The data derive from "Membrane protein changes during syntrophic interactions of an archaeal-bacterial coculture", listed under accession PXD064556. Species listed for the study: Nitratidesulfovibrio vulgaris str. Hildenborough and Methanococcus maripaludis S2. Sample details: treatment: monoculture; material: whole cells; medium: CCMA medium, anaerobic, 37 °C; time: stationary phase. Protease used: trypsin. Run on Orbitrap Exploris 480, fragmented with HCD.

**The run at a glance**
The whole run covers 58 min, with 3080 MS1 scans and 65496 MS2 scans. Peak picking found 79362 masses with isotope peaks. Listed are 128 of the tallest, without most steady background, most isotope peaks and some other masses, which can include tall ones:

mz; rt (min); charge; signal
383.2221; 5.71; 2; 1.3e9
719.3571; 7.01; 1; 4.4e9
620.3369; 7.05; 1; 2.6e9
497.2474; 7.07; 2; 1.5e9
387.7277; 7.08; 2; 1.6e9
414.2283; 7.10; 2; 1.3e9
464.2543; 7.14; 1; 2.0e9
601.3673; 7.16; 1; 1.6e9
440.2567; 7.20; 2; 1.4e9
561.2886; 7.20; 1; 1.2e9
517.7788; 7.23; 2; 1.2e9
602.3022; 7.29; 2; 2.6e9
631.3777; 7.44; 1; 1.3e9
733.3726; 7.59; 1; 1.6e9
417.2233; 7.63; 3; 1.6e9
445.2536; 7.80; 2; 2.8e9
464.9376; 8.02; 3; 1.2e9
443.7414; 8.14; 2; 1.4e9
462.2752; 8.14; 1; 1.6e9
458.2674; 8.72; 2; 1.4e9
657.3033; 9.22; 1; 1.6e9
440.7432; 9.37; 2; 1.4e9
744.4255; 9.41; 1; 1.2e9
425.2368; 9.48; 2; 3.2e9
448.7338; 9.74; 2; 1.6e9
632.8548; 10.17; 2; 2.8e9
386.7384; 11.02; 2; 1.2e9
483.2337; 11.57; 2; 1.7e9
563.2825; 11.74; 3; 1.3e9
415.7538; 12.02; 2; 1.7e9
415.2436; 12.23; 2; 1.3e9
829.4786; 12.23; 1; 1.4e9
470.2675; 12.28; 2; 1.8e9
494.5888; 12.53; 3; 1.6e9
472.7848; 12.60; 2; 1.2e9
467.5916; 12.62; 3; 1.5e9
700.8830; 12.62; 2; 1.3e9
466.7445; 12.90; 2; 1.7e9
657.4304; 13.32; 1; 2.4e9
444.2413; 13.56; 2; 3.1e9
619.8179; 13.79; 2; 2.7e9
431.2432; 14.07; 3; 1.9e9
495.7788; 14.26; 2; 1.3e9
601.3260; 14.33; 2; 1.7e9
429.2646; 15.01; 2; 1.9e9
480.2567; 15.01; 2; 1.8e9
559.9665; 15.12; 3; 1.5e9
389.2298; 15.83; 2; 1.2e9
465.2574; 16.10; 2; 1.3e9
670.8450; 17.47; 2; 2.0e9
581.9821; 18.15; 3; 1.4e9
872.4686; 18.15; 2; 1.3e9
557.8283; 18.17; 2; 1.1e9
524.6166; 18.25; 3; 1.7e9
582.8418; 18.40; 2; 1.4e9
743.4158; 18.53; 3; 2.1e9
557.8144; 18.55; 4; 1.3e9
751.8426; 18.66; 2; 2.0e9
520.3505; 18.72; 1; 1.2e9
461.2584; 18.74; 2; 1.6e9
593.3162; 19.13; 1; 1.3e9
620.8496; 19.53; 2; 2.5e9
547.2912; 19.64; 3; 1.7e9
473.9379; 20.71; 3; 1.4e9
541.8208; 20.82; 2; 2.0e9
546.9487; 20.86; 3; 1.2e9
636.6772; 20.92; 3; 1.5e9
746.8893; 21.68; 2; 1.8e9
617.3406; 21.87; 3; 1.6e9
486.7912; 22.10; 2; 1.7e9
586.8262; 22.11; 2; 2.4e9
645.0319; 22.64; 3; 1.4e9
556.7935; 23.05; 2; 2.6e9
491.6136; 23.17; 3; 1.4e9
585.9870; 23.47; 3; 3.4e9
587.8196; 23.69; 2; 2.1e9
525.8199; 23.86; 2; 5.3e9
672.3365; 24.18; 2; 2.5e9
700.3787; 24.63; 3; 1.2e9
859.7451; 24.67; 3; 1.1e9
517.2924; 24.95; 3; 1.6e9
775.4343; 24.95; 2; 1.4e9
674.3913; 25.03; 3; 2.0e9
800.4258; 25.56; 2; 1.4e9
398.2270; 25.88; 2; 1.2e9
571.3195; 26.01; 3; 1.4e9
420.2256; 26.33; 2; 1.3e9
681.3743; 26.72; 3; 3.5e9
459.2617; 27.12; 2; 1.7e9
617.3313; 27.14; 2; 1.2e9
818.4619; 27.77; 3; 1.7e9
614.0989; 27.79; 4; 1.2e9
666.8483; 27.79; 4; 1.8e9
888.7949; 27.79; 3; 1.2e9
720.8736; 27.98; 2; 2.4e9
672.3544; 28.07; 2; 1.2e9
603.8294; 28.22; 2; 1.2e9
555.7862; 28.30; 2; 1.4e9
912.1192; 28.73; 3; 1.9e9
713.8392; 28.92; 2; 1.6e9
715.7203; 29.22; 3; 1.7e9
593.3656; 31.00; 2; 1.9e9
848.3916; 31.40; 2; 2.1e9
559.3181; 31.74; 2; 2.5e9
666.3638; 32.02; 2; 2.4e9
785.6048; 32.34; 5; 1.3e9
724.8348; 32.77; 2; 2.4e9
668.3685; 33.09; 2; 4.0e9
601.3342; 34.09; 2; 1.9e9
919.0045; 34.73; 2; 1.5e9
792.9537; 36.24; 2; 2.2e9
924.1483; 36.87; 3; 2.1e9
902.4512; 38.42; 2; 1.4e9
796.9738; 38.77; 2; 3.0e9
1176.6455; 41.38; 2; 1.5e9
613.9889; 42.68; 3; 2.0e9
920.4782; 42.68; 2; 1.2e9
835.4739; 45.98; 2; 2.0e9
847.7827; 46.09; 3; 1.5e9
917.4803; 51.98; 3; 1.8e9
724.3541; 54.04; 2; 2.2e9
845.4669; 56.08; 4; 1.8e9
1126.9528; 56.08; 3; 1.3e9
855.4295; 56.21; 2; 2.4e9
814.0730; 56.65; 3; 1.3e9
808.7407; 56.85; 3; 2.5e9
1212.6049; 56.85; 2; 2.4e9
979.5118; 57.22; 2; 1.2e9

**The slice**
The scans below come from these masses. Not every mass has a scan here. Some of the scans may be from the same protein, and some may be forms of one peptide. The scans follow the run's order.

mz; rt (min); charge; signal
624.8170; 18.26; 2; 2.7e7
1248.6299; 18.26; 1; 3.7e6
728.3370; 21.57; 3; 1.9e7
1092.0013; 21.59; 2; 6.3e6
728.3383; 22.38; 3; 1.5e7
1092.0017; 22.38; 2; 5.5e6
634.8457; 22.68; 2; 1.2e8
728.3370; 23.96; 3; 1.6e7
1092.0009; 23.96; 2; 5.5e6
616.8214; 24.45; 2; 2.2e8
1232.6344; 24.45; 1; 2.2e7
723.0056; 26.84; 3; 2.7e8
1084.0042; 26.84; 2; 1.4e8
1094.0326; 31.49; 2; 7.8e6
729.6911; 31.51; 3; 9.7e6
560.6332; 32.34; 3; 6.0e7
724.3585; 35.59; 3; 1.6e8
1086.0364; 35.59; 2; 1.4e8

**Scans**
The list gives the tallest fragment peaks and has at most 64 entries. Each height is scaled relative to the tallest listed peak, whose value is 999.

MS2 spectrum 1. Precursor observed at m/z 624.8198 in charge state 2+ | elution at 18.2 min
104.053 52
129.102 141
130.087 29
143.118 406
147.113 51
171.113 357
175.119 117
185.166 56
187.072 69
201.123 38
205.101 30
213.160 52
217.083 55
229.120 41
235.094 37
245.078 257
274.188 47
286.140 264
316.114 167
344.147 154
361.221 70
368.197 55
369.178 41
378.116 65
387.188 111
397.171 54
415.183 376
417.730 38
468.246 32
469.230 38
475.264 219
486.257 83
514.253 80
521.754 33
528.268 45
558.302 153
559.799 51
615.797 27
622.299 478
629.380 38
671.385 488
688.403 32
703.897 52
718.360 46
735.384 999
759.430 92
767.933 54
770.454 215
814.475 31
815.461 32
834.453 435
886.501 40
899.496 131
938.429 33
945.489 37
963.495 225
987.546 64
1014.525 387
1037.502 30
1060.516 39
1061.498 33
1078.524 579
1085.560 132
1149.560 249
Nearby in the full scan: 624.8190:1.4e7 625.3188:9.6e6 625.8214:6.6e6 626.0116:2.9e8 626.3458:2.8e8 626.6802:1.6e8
Peptide matches:
1. VADEVLM[+15.9949]NSVR	secure
Peak labels: 104.053 immonium M, 143.118 a2, 171.113 b2, 175.119 y1, 185.166 internal VL-CO, 187.072 internal AD, 201.123 internal EV-CO, 213.160 internal VL, 217.083 internal DE-CO, 229.120 internal EV, 245.078 internal DE, 274.188 y2, 286.140 b3, 316.114 internal ADE, 344.147 internal DEV, 361.221 y3, 368.197 y6++, 387.188 a4, 397.171 b4-H2O, 415.183 b4, 417.730 y7++, 475.264 y4, 486.257 a5, 514.253 b5, 558.302 y5-CH4SO, 622.299 y5, 671.385 y6-CH4SO, 718.360 y6-NH3, 735.384 y6, 770.454 y7-CH4SO, 834.453 y7, 899.496 y8-CH4SO, 945.489 y8-H2O, 963.495 y8, 1014.525 y9-CH4SO, 1060.516 y9-H2O, 1061.498 y9-NH3, 1078.524 y9, 1085.560 y10-CH4SO, 1149.560 y10

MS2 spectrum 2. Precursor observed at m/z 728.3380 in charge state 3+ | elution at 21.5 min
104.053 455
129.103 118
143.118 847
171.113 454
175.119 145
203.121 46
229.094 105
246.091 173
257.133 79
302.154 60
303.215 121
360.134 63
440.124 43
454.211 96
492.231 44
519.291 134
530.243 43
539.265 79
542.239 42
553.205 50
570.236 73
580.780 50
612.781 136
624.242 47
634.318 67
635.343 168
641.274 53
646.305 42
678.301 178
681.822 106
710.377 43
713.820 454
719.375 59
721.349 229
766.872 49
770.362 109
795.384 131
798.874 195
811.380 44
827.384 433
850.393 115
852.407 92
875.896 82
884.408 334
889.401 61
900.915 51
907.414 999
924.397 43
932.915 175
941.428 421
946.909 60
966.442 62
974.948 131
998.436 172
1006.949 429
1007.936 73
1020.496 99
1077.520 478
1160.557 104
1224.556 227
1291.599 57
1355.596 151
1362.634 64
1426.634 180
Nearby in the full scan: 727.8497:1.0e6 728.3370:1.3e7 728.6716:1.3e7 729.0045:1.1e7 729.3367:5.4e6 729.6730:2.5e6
Peptide matches:
1. AVMNNGGIAMM[+15.9949]GIGESDSEKR	secure
Peak labels: 104.053 immonium M, 143.118 a2, 171.113 b2, 175.119 y1, 229.094 internal NN, 246.091 internal MN, 302.154 b3, 303.215 y2, 360.134 internal MNN, 454.211 y8++, 519.291 y4, 530.243 b5, 539.265 y10++, 570.236 b6-NH3, 580.780 y11-CH4SO++, 612.781 y11++, 634.318 y5, 646.305 y12-CH4SO++, 678.301 y12++, 681.822 y13-CH4SO++, 713.820 y13++, 721.349 y6, 766.872 y15-CH4SO++, 770.362 y14++, 795.384 y16-CH4SO++, 798.874 y15++, 811.380 b9-NH3, 827.384 y16++, 850.393 y7, 852.407 y17-CH4SO++, 875.896 y17-NH3++, 884.408 y17++, 889.401 y8-H2O, 907.414 y8, 932.915 y18-NH3++, 941.428 y18++, 974.948 y19-CH4SO++, 998.436 y19-NH3++, 1006.949 y19++, 1020.496 y9, 1077.520 y10, 1160.557 y11-CH4SO, 1224.556 y11, 1291.599 y12-CH4SO, 1355.596 y12, 1362.634 y13-CH4SO, 1426.634 y13

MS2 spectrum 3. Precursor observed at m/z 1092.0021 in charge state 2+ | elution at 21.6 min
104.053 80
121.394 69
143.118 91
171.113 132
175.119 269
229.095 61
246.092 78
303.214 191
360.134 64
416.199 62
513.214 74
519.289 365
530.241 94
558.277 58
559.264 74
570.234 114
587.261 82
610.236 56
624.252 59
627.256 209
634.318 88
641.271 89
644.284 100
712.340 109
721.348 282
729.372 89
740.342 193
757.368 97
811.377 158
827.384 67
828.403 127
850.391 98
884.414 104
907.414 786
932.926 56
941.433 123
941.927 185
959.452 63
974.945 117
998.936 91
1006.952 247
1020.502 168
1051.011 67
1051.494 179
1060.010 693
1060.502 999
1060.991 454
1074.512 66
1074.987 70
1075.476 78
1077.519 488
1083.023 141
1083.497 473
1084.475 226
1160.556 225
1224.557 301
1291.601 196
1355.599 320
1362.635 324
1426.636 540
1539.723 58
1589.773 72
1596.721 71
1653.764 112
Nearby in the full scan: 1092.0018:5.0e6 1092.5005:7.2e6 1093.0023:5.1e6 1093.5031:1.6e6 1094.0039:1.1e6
Same neutral mass as scan 2, at another charge and at about the same time. Recurring here: scan 2's y10, y11, y12, y13, y16++, y17++, y18++ and y19++.
Peptide matches:
1. AVMNNGGIAMM[+15.9949]GIGESDSEKR	secure
Peak labels: 104.053 immonium M, 143.118 a2, 171.113 b2, 175.119 y1, 229.095 internal NN, 246.092 internal MN, 303.214 y2, 360.134 internal MNN, 416.199 b4, 513.214 b5-NH3, 519.289 y4, 530.241 b5, 559.264 a6, 570.234 b6-NH3, 587.261 b6, 627.256 b7-NH3, 634.318 y5, 644.284 b7, 721.348 y6, 729.372 a8, 740.342 b8-NH3, 757.368 b8, 811.377 b9-NH3, 827.384 y16++, 828.403 b9, 850.391 y7, 884.414 y17++, 907.414 y8, 932.926 y18-NH3++, 941.433 y18++, 941.927 y18++ M+1, 959.452 b10, 974.945 y19-CH4SO++, 1006.952 y19++, 1020.502 y9, 1060.010 p-CH4SO++, 1060.502 y10-NH3, 1077.519 y10, 1083.497 p-NH3++, 1160.556 y11-CH4SO, 1224.557 y11, 1291.601 y12-CH4SO, 1355.599 y12, 1362.635 y13-CH4SO, 1426.636 y13, 1539.723 y14, 1589.773 y16-CH4SO, 1596.721 y15, 1653.764 y16

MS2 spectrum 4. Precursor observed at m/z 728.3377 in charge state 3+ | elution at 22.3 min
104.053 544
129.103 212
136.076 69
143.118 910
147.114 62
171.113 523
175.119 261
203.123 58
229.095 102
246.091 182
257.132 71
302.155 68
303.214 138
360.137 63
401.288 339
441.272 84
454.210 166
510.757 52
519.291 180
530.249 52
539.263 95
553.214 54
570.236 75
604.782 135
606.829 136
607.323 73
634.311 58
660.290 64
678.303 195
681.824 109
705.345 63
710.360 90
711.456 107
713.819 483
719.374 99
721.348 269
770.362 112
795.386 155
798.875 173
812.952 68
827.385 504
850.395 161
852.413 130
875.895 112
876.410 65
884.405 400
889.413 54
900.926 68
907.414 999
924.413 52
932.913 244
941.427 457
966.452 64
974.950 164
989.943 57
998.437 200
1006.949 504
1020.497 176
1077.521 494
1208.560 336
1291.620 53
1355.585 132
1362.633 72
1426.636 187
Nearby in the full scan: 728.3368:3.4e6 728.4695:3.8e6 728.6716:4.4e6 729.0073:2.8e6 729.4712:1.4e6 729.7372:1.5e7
The same precursor as scan 2. A modification may sit on another residue here, which would move the fragments between the two sites. The peaks in common include that scan's y13, y13++, y14++, y15++, y16++, y17++, y18++ and y19++.
Peptide matches:
1. AVMNNGGIAM[+15.9949]MGIGESDSEKR	secure
Peak labels: 104.053 immonium M, 143.118 a2, 171.113 b2, 175.119 y1, 229.095 internal NN, 246.091 internal MN, 302.155 b3, 303.214 y2, 360.137 internal MNN, 454.210 y8++, 510.757 y9++, 519.291 y4, 539.263 y10++, 570.236 b6-NH3, 604.782 y11++, 634.311 y5, 678.303 y12++, 681.824 y13-CH4SO++, 713.819 y13++, 721.348 y6, 770.362 y14++, 795.386 y16-CH4SO++, 798.875 y15++, 827.385 y16++, 850.395 y7, 875.895 y17-NH3++, 884.405 y17++, 907.414 y8, 932.913 y18-NH3++, 941.427 y18++, 974.950 y19-CH4SO++, 998.437 y19-NH3++, 1006.949 y19++, 1020.497 y9, 1077.521 y10, 1208.560 y11, 1355.585 y12, 1362.633 y13-CH4SO, 1426.636 y13

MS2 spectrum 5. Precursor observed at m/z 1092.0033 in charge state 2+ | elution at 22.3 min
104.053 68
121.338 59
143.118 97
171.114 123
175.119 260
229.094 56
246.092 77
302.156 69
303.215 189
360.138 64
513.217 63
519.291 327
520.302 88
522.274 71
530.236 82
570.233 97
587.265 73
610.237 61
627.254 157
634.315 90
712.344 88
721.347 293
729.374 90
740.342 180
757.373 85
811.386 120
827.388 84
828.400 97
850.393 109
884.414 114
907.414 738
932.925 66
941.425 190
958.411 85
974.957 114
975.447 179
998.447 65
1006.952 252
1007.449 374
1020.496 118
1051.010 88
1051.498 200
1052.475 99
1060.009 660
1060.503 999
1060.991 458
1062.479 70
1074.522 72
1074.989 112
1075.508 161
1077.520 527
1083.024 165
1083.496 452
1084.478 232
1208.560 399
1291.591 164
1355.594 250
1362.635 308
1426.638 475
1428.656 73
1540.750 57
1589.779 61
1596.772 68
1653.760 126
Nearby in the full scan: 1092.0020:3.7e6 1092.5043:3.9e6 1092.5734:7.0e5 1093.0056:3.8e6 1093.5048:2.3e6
The same neutral mass as scan 2, in a different charge state. A modification may sit on another residue here, which would move the fragments between the two sites. Shared peaks include that scan's y9, y10, y12, y13, y16++, y17++, y18++ and y19++.
Peptide matches:
1. AVMNNGGIAM[+15.9949]MGIGESDSEKR	secure
Peak labels: 104.053 immonium M, 143.118 a2, 171.114 b2, 175.119 y1, 229.094 internal NN, 246.092 internal MN, 302.156 b3, 303.215 y2, 360.138 internal MNN, 513.217 b5-NH3, 519.291 y4, 530.236 b5, 570.233 b6-NH3, 587.265 b6, 627.254 b7-NH3, 634.315 y5, 721.347 y6, 729.374 a8, 740.342 b8-NH3, 757.373 b8, 811.386 b9-NH3, 827.388 y16++, 828.400 b9, 850.393 y7, 884.414 y17++, 907.414 y8, 932.925 y18-NH3++, 941.425 y18++, 958.411 b10-NH3, 975.447 b10, 998.447 y19-NH3++, 1006.952 y19++, 1007.449 y19++ M+1, 1020.496 y9, 1060.009 p-CH4SO++, 1060.503 y10-NH3, 1077.520 y10, 1083.496 p-NH3++, 1208.560 y11, 1291.591 y12-CH4SO, 1355.594 y12, 1362.635 y13-CH4SO, 1426.638 y13, 1653.760 y16

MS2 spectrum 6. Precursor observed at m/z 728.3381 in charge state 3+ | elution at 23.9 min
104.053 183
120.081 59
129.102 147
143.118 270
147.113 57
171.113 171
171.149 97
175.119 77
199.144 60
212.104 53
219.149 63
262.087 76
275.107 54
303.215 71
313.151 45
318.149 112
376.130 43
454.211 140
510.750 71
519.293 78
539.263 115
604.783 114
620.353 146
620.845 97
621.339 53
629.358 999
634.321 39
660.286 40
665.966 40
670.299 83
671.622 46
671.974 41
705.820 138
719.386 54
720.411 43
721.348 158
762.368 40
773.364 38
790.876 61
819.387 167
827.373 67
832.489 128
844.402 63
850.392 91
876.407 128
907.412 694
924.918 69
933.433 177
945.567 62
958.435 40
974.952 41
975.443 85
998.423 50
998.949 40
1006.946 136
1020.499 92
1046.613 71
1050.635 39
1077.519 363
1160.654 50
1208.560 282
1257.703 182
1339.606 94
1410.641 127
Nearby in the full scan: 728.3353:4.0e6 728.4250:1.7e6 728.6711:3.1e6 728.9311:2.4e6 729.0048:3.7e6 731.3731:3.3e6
Same precursor as scan 2, but 2 min later. A modification may sit on another residue here, which would move the fragments between the two sites. Shared peaks include scan 2's y6, y7, y8, y8++, y9, y10, y10++ and y19++.
Peptide matches:
1. AVM[+15.9949]NNGGIAMMGIGESDSEKR	secure
Peak labels: 104.053 immonium M, 143.118 a2, 171.113 b2, 175.119 y1, 262.087 internal M[+15.9949]N, 303.215 y2, 318.149 b3, 376.130 internal M[+15.9949]NN, 454.211 y8++, 510.750 y9++, 519.293 y4, 539.263 y10++, 604.783 y11++, 634.321 y5, 670.299 y12++, 705.820 y13++, 721.348 y6, 762.368 y14++, 773.364 b8, 790.876 y15++, 819.387 y16++, 827.373 b9-NH3, 844.402 b9, 850.392 y7, 876.407 y17++, 907.412 y8, 924.918 y18-NH3++, 933.433 y18++, 974.952 y19-CH4SO++, 975.443 b10, 1006.946 y19++, 1020.499 y9, 1077.519 y10, 1208.560 y11, 1339.606 y12, 1410.641 y13

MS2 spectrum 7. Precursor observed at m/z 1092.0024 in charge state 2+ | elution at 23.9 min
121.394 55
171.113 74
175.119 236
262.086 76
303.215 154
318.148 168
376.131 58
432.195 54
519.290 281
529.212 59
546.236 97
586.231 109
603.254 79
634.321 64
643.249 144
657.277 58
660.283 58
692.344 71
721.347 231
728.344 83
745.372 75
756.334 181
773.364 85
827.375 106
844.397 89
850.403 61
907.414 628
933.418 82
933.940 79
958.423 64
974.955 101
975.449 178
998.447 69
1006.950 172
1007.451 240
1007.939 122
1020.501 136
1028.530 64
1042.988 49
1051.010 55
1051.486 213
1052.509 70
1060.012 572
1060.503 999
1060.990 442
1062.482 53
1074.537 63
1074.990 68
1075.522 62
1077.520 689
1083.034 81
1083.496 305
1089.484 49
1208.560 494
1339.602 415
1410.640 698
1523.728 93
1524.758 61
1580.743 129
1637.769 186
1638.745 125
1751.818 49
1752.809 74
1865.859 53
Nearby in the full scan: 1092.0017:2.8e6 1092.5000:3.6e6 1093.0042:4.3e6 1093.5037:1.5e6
Same precursor as scan 3, but 2 min later. A modification may sit on another residue here, which would move the fragments between the two sites. The peaks in common include scan 3's y4, y5, y6, y7, y8, y9, y10 and y19++.
Peptide matches:
1. AVM[+15.9949]NNGGIAMMGIGESDSEKR	secure
Peak labels: 171.113 b2, 175.119 y1, 262.086 internal M[+15.9949]N, 303.215 y2, 318.148 b3, 376.131 internal M[+15.9949]NN, 432.195 b4, 519.290 y4, 529.212 b5-NH3, 546.236 b5, 586.231 b6-NH3, 603.254 b6, 634.321 y5, 643.249 b7-NH3, 660.283 b7, 721.347 y6, 745.372 a8, 756.334 b8-NH3, 773.364 b8, 827.375 b9-NH3, 844.397 b9, 850.403 y7, 907.414 y8, 933.418 y18++, 958.423 b10-NH3, 974.955 y19-CH4SO++, 975.449 b10, 998.447 y19-NH3++, 1006.950 y19++, 1007.451 y19++ M+1, 1020.501 y9, 1060.503 y10-NH3, 1077.520 y10, 1083.496 p-NH3++, 1208.560 y11, 1339.602 y12, 1410.640 y13, 1523.728 y14, 1580.743 y15, 1637.769 y16, 1751.818 y17, 1752.809 y17 M+1, 1865.859 y18

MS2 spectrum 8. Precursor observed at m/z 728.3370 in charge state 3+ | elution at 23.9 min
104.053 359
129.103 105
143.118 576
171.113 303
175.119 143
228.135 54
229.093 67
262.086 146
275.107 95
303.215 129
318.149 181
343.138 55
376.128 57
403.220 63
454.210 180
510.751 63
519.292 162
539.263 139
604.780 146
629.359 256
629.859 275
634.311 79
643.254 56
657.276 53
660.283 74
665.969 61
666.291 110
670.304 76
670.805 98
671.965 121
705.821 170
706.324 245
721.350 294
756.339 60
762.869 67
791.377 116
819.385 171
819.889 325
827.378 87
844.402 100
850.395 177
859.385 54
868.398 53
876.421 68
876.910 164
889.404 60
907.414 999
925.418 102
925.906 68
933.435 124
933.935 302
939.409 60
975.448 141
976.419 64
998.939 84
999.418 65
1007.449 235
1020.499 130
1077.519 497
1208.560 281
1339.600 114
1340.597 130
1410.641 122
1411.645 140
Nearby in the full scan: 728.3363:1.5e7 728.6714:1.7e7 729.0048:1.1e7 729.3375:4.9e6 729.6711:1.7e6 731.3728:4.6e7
Same neutral mass as scan 3, at another charge, but 2 min later. A modification may sit on another residue here, which would move the fragments between the two sites. Recurring here: that scan's y2, y4, y5, y6, y7, y8, y9 and y10.
Peptide matches:
1. AVM[+15.9949]NNGGIAMMGIGESDSEKR	secure
Peak labels: 104.053 immonium M, 143.118 a2, 171.113 b2, 175.119 y1, 228.135 internal GGI, 229.093 internal NN, 262.086 internal M[+15.9949]N, 303.215 y2, 318.149 b3, 343.138 internal NNGG, 376.128 internal M[+15.9949]NN, 454.210 y8++, 510.751 y9++, 519.292 y4, 539.263 y10++, 604.780 y11++, 634.311 y5, 643.254 b7-NH3, 660.283 b7, 670.304 y12++, 670.805 y12++ M+1, 705.821 y13++, 706.324 y13++ M+1, 721.350 y6, 756.339 b8-NH3, 819.385 y16++, 819.889 y16++ M+1, 827.378 b9-NH3, 844.402 b9, 850.395 y7, 889.404 y8-H2O, 907.414 y8, 933.435 y18++, 975.448 b10, 1020.499 y9, 1077.519 y10, 1208.560 y11, 1339.600 y12, 1340.597 y12 M+1, 1410.641 y13, 1411.645 y13 M+1

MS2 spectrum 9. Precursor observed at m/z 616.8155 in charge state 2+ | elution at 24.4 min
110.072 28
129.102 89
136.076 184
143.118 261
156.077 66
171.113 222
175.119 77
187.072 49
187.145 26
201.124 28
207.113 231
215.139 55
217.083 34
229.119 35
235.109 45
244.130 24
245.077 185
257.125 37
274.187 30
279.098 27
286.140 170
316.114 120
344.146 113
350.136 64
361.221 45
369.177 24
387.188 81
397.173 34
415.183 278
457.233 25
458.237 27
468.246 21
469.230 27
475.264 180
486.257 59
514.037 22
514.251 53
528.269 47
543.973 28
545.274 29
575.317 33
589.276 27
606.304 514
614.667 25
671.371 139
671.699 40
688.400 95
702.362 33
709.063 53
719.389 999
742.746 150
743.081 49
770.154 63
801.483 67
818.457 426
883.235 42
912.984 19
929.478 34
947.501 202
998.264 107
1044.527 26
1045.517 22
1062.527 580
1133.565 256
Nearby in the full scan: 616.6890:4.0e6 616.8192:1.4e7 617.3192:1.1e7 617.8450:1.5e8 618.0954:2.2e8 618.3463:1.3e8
Compared with scan 1, the neutral mass is about 16.01 Da lighter. The peaks in common include that scan's b2, b3, b4, b5, y1, y2, y3 and y4. Moved by the same mass: scan 1's y5 to 606.304, y6 to 719.389, y7 to 818.457, y8 to 947.501, y9 to 1062.527.
Peptide matches:
1. VADEVLMNSVR	probable
Peak labels: 143.118 a2, 171.113 b2, 175.119 y1, 187.072 internal AD, 201.124 internal EV-CO, 217.083 internal DE-CO, 229.119 internal EV, 245.077 internal DE, 274.187 y2, 286.140 b3, 316.114 internal ADE, 344.146 internal DEV, 361.221 y3, 387.188 a4, 397.173 b4-H2O, 415.183 b4, 457.233 internal DEVL, 458.237 y4-NH3, 475.264 y4, 486.257 a5, 514.251 b5, 589.276 y5-NH3, 606.304 y5, 702.362 y6-NH3, 719.389 y6, 818.457 y7, 947.501 y8, 1062.527 y9, 1133.565 y10

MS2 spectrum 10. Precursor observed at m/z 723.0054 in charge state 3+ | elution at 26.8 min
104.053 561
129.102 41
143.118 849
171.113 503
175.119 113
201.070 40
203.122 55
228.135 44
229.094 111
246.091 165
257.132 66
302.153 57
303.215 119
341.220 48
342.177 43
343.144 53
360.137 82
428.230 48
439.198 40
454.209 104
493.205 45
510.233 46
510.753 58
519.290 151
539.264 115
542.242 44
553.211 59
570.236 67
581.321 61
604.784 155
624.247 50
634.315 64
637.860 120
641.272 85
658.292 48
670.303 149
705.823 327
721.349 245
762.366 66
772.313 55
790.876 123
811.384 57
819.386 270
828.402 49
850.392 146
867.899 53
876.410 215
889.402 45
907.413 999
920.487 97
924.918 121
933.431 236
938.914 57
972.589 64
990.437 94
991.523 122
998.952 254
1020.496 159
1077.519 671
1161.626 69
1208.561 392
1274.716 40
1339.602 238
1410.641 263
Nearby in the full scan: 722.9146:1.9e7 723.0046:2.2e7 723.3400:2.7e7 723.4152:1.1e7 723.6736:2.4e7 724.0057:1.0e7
Relative to scan 8, this peptide measures about 15.99 Da lighter. Recurring here: that scan's y11, y11++, y12, y12++, y13, y13++, y16++ and y18++. Moved by the same mass: that scan's b3 to 302.153, b9 to 828.402.
Peptide matches:
1. AVMNNGGIAMMGIGESDSEKR	secure
Peak labels: 104.053 immonium M, 143.118 a2, 171.113 b2, 175.119 y1, 228.135 internal GGI, 229.094 internal NN, 246.091 internal MN, 302.153 b3, 303.215 y2, 342.177 internal NGGI, 360.137 internal MNN, 454.209 y8++, 510.753 y9++, 519.290 y4, 539.264 y10++, 570.236 b6-NH3, 604.784 y11++, 634.315 y5, 670.303 y12++, 705.823 y13++, 721.349 y6, 762.366 y14++, 790.876 y15++, 811.384 b9-NH3, 819.386 y16++, 828.402 b9, 850.392 y7, 867.899 y17-NH3++, 876.410 y17++, 889.402 y8-H2O, 907.413 y8, 924.918 y18-NH3++, 933.431 y18++, 990.437 y19-NH3++, 998.952 y19++, 1020.496 y9, 1077.519 y10, 1208.561 y11, 1339.602 y12, 1410.641 y13

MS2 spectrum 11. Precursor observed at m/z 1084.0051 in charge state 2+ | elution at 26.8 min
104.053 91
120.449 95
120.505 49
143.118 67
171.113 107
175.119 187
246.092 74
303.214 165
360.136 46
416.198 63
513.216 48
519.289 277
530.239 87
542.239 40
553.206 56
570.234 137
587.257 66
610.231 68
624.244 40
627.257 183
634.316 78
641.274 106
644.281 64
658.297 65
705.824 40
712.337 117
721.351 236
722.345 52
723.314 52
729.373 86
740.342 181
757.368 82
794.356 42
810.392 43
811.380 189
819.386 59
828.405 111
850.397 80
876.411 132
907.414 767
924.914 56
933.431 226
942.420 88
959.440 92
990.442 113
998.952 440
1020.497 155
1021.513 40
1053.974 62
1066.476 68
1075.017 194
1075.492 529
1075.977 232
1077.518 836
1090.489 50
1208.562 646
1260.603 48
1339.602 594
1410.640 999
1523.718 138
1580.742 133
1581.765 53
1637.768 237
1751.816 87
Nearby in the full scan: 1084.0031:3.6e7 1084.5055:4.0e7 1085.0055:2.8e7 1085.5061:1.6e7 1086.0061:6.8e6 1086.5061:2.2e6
The same neutral mass as scan 10, at another charge and at about the same time. Shared peaks include scan 10's y11, y12, y13, y13++, y16++, y17++, y18++ and y19++.
Peptide matches:
1. AVMNNGGIAMMGIGESDSEKR	secure
Peak labels: 104.053 immonium M, 143.118 a2, 171.113 b2, 175.119 y1, 246.092 internal MN, 303.214 y2, 360.136 internal MNN, 416.198 b4, 513.216 b5-NH3, 519.289 y4, 530.239 b5, 570.234 b6-NH3, 587.257 b6, 627.257 b7-NH3, 634.316 y5, 644.281 b7, 705.824 y13++, 721.351 y6, 729.373 a8, 740.342 b8-NH3, 757.368 b8, 810.392 b9-H2O, 811.380 b9-NH3, 819.386 y16++, 828.405 b9, 850.397 y7, 876.411 y17++, 907.414 y8, 924.914 y18-NH3++, 933.431 y18++, 942.420 b10-NH3, 959.440 b10, 990.442 y19-NH3++, 998.952 y19++, 1020.497 y9, 1075.492 p-NH3++, 1077.518 y10, 1090.489 b11, 1208.562 y11, 1260.603 b13, 1339.602 y12, 1410.640 y13, 1523.718 y14, 1580.742 y15, 1637.768 y16, 1751.816 y17

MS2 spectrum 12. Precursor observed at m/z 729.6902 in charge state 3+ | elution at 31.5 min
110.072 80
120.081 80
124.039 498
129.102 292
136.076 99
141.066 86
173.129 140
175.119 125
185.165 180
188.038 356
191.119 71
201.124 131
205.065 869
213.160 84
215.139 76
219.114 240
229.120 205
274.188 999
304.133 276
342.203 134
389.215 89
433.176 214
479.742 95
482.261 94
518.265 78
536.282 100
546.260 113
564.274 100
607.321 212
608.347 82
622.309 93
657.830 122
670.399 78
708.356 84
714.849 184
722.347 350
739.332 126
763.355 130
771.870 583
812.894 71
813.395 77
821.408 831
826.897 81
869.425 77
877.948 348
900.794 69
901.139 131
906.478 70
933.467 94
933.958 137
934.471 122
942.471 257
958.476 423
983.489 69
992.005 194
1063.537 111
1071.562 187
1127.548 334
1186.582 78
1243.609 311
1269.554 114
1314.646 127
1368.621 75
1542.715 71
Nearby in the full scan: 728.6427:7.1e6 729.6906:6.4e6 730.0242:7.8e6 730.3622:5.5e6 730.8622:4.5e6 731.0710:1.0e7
Peptide matches:
1. GM[+15.9949]VELVNNAGDIHVDFADVR	secure
Peak labels: 110.072 immonium H, 120.081 immonium F, 141.066 b2-CH4SO, 175.119 y1, 185.165 internal LV-CO, 191.119 internal FA-CO, 201.124 internal VE-CO, 205.065 b2, 213.160 internal LV, 219.114 internal FA, 229.120 internal VE, 274.188 y2, 304.133 b3, 342.203 internal VEL, 389.215 y3, 433.176 b4, 479.742 y8++, 482.261 b5-CH4SO, 518.265 a5, 536.282 y9++, 546.260 b5, 607.321 y5, 622.309 y11++, 657.830 y12++, 708.356 p-CH4SO+++, 714.849 y13++, 722.347 y6, 763.355 y14-NH3++, 771.870 y14++, 812.894 y15-NH3++, 813.395 y15-NH3++ M+1, 869.425 y16-NH3++, 877.948 y16++, 933.467 y17-H2O++, 933.958 y17-NH3++, 942.471 y17++, 958.476 y8, 983.489 y18-NH3++, 992.005 y18++, 1071.562 y9, 1186.582 y10, 1243.609 y11, 1314.646 y12

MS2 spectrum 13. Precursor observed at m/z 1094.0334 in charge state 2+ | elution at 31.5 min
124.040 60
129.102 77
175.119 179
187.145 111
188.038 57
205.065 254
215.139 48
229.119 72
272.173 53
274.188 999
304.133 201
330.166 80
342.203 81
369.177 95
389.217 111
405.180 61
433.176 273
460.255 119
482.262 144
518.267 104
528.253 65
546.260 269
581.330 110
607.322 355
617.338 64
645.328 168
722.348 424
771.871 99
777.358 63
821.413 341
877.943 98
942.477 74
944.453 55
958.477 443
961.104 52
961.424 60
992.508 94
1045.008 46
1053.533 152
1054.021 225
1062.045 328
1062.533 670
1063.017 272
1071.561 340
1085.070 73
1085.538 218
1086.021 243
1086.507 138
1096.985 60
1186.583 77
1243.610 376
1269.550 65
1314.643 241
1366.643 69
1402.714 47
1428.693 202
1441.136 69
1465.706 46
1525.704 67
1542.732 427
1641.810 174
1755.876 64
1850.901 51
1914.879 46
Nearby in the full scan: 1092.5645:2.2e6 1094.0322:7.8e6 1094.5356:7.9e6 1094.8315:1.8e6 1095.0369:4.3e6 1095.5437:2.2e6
The same neutral mass as scan 12, at another charge and at about the same time. Recurring here: scan 12's y8, y9, y10, y11, y12, y14++, y16++ and y17++.
Peptide matches:
1. GM[+15.9949]VELVNNAGDIHVDFADVR	secure
Peak labels: 175.119 y1, 205.065 b2, 229.119 internal VE, 274.188 y2, 304.133 b3, 342.203 internal VEL, 369.177 b4-CH4SO, 389.217 y3, 405.180 a4, 433.176 b4, 460.255 y4, 482.262 b5-CH4SO, 518.267 a5, 528.253 b5-H2O, 546.260 b5, 581.330 b6-CH4SO, 607.322 y5, 617.338 a6, 645.328 b6, 722.348 y6, 771.871 y14++, 821.413 y7, 877.943 y16++, 942.477 y17++, 944.453 b9, 958.477 y8, 1071.561 y9, 1186.583 y10, 1243.610 y11, 1314.643 y12, 1366.643 b13, 1428.693 y13, 1465.706 b14, 1525.704 y14-NH3, 1542.732 y14, 1641.810 y15

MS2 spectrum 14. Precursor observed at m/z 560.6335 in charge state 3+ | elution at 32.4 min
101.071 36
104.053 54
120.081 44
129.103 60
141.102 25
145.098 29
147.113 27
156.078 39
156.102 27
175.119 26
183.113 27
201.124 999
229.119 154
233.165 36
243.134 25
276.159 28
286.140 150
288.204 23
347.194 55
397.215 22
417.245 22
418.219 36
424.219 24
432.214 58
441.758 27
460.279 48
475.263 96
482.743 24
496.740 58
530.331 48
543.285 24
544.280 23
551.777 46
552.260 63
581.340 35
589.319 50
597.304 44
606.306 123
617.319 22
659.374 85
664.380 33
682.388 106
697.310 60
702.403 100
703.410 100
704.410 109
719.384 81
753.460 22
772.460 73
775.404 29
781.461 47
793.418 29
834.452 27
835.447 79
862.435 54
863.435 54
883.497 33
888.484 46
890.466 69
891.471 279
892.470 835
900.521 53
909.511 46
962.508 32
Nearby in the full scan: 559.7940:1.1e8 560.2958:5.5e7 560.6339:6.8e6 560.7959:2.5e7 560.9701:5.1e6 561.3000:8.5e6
Against scan 9, this peptide measures about 447.26 Da heavier. Shared peaks include that scan's y1, y4, y5 and y6. Moved by the same mass: that scan's b4 to 862.435 (b8 here).
Peptide matches:
1. TAFKVADEVLMNSVR	probable
Peak labels: 104.053 immonium M, 120.081 immonium F, 145.098 a2, 175.119 y1, 475.263 y4, 606.306 y5, 719.384 y6, 862.435 b8, 863.435 b8 M+1
Probable co-eluting peptide: VRIPDTVQIEIELR (3+), giving 288.204 y2, 417.245 y3, 530.331 y4, 581.340 b5, 659.374 y5, 682.388 b6, 772.460 y6, 781.461 b7, 900.521 y7, 909.511 b8

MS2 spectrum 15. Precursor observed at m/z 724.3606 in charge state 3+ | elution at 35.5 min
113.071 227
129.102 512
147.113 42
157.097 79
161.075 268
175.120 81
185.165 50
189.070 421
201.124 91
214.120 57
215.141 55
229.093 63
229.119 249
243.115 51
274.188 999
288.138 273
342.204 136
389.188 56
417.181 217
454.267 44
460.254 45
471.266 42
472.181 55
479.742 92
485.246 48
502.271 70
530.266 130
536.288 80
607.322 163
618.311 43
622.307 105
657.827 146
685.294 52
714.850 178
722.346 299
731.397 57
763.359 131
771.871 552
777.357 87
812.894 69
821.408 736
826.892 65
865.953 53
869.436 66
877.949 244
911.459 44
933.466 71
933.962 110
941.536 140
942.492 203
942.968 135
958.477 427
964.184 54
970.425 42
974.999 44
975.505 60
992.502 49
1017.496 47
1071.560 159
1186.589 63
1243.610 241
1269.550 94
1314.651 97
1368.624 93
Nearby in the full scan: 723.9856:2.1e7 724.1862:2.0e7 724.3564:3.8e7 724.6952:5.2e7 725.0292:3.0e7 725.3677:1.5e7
Against scan 12, this peptide measures about 15.99 Da lighter. Shared peaks include that scan's y10, y11, y11++, y12, y12++, y13++, y14++ and y16++. Moved by the same mass: scan 12's b2 to 189.070, b3 to 288.138, b4 to 417.181, b5 to 530.266.
Peptide matches:
1. GMVELVNNAGDIHVDFADVR	secure
Peak labels: 161.075 a2, 175.120 y1, 189.070 b2, 201.124 internal VE-CO, 214.120 internal VN, 229.093 internal NN, 229.119 internal VE, 274.188 y2, 288.138 b3, 342.204 internal VEL, 389.188 a4, 417.181 b4, 460.254 y4, 479.742 y8++, 502.271 a5, 530.266 b5, 536.288 y9++, 607.322 y5, 622.307 y11++, 657.827 y12++, 714.850 y13++, 722.346 y6, 763.359 y14-NH3++, 771.871 y14++, 812.894 y15-NH3++, 869.436 y16-NH3++, 877.949 y16++, 933.466 y17-H2O++, 933.962 y17-NH3++, 958.477 y8, 1071.560 y9, 1186.589 y10, 1243.610 y11, 1314.651 y12

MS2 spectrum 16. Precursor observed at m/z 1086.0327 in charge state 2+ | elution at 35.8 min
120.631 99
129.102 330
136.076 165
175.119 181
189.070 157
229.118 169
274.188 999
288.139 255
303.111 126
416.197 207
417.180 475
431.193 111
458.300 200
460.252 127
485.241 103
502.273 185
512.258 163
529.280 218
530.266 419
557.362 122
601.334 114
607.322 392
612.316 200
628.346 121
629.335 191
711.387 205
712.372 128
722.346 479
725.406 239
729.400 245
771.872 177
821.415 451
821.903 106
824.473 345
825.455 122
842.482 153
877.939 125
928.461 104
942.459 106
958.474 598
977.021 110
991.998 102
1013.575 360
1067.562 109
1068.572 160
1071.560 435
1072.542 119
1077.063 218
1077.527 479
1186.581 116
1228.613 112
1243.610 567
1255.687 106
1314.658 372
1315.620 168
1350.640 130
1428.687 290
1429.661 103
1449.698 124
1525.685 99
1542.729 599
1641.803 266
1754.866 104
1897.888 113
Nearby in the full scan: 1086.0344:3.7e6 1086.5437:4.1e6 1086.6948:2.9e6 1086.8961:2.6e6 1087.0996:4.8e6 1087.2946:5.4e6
The same neutral mass as scan 15, in a different charge state and at about the same time. Shared peaks include scan 15's y6, y8, y9, y10, y11, y12, y14++ and y16++.
Peptide matches:
1. GMVELVNNAGDIHVDFADVR	secure
Peak labels: 175.119 y1, 189.070 b2, 229.118 internal VE, 274.188 y2, 288.139 b3, 417.180 b4, 460.252 y4, 502.273 a5, 512.258 b5-H2O, 530.266 b5, 601.334 a6, 607.322 y5, 629.335 b6, 722.346 y6, 771.872 y14++, 821.415 y7, 877.939 y16++, 928.461 b9, 942.459 y17++, 958.474 y8, 991.998 y18++, 1071.560 y9, 1077.527 p-NH3++, 1186.581 y10, 1243.610 y11, 1314.658 y12, 1350.640 b13, 1428.687 y13, 1449.698 b14, 1525.685 y14-NH3, 1542.729 y14, 1641.803 y15, 1754.866 y16, 1897.888 b18

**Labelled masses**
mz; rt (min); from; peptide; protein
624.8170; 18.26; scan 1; VADEVLM[+15.9949]NSVR; ftsZ
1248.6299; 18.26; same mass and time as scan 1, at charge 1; VADEVLM[+15.9949]NSVR; ftsZ
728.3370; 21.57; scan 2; AVMNNGGIAMM[+15.9949]GIGESDSEKR; ftsZ
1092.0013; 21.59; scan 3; AVMNNGGIAMM[+15.9949]GIGESDSEKR; ftsZ
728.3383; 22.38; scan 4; AVMNNGGIAM[+15.9949]MGIGESDSEKR; ftsZ
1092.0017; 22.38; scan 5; AVMNNGGIAM[+15.9949]MGIGESDSEKR; ftsZ
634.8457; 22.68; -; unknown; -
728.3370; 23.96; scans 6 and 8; AVM[+15.9949]NNGGIAMMGIGESDSEKR; ftsZ
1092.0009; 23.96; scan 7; AVM[+15.9949]NNGGIAMMGIGESDSEKR; ftsZ
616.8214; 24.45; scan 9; VADEVLMNSVR; ftsZ
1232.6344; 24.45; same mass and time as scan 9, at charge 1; VADEVLMNSVR; ftsZ
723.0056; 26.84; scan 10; AVMNNGGIAMMGIGESDSEKR; ftsZ
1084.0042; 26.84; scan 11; AVMNNGGIAMMGIGESDSEKR; ftsZ
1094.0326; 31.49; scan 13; GM[+15.9949]VELVNNAGDIHVDFADVR; ftsZ
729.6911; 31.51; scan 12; GM[+15.9949]VELVNNAGDIHVDFADVR; ftsZ
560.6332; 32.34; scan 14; TAFKVADEVLMNSVR; ftsZ
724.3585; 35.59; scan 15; GMVELVNNAGDIHVDFADVR; ftsZ
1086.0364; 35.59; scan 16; GMVELVNNAGDIHVDFADVR; ftsZ

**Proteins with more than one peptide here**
- Scans 1, 2, 3, 4, 5, 6, 7, 8, 9, 10, 11, 12, 13, 14, 15 and 16: 4 peptides of Cell division protein FtsZ (ftsZ, Q6LXB6). These scans cover residues 204-259 of its 360 residues.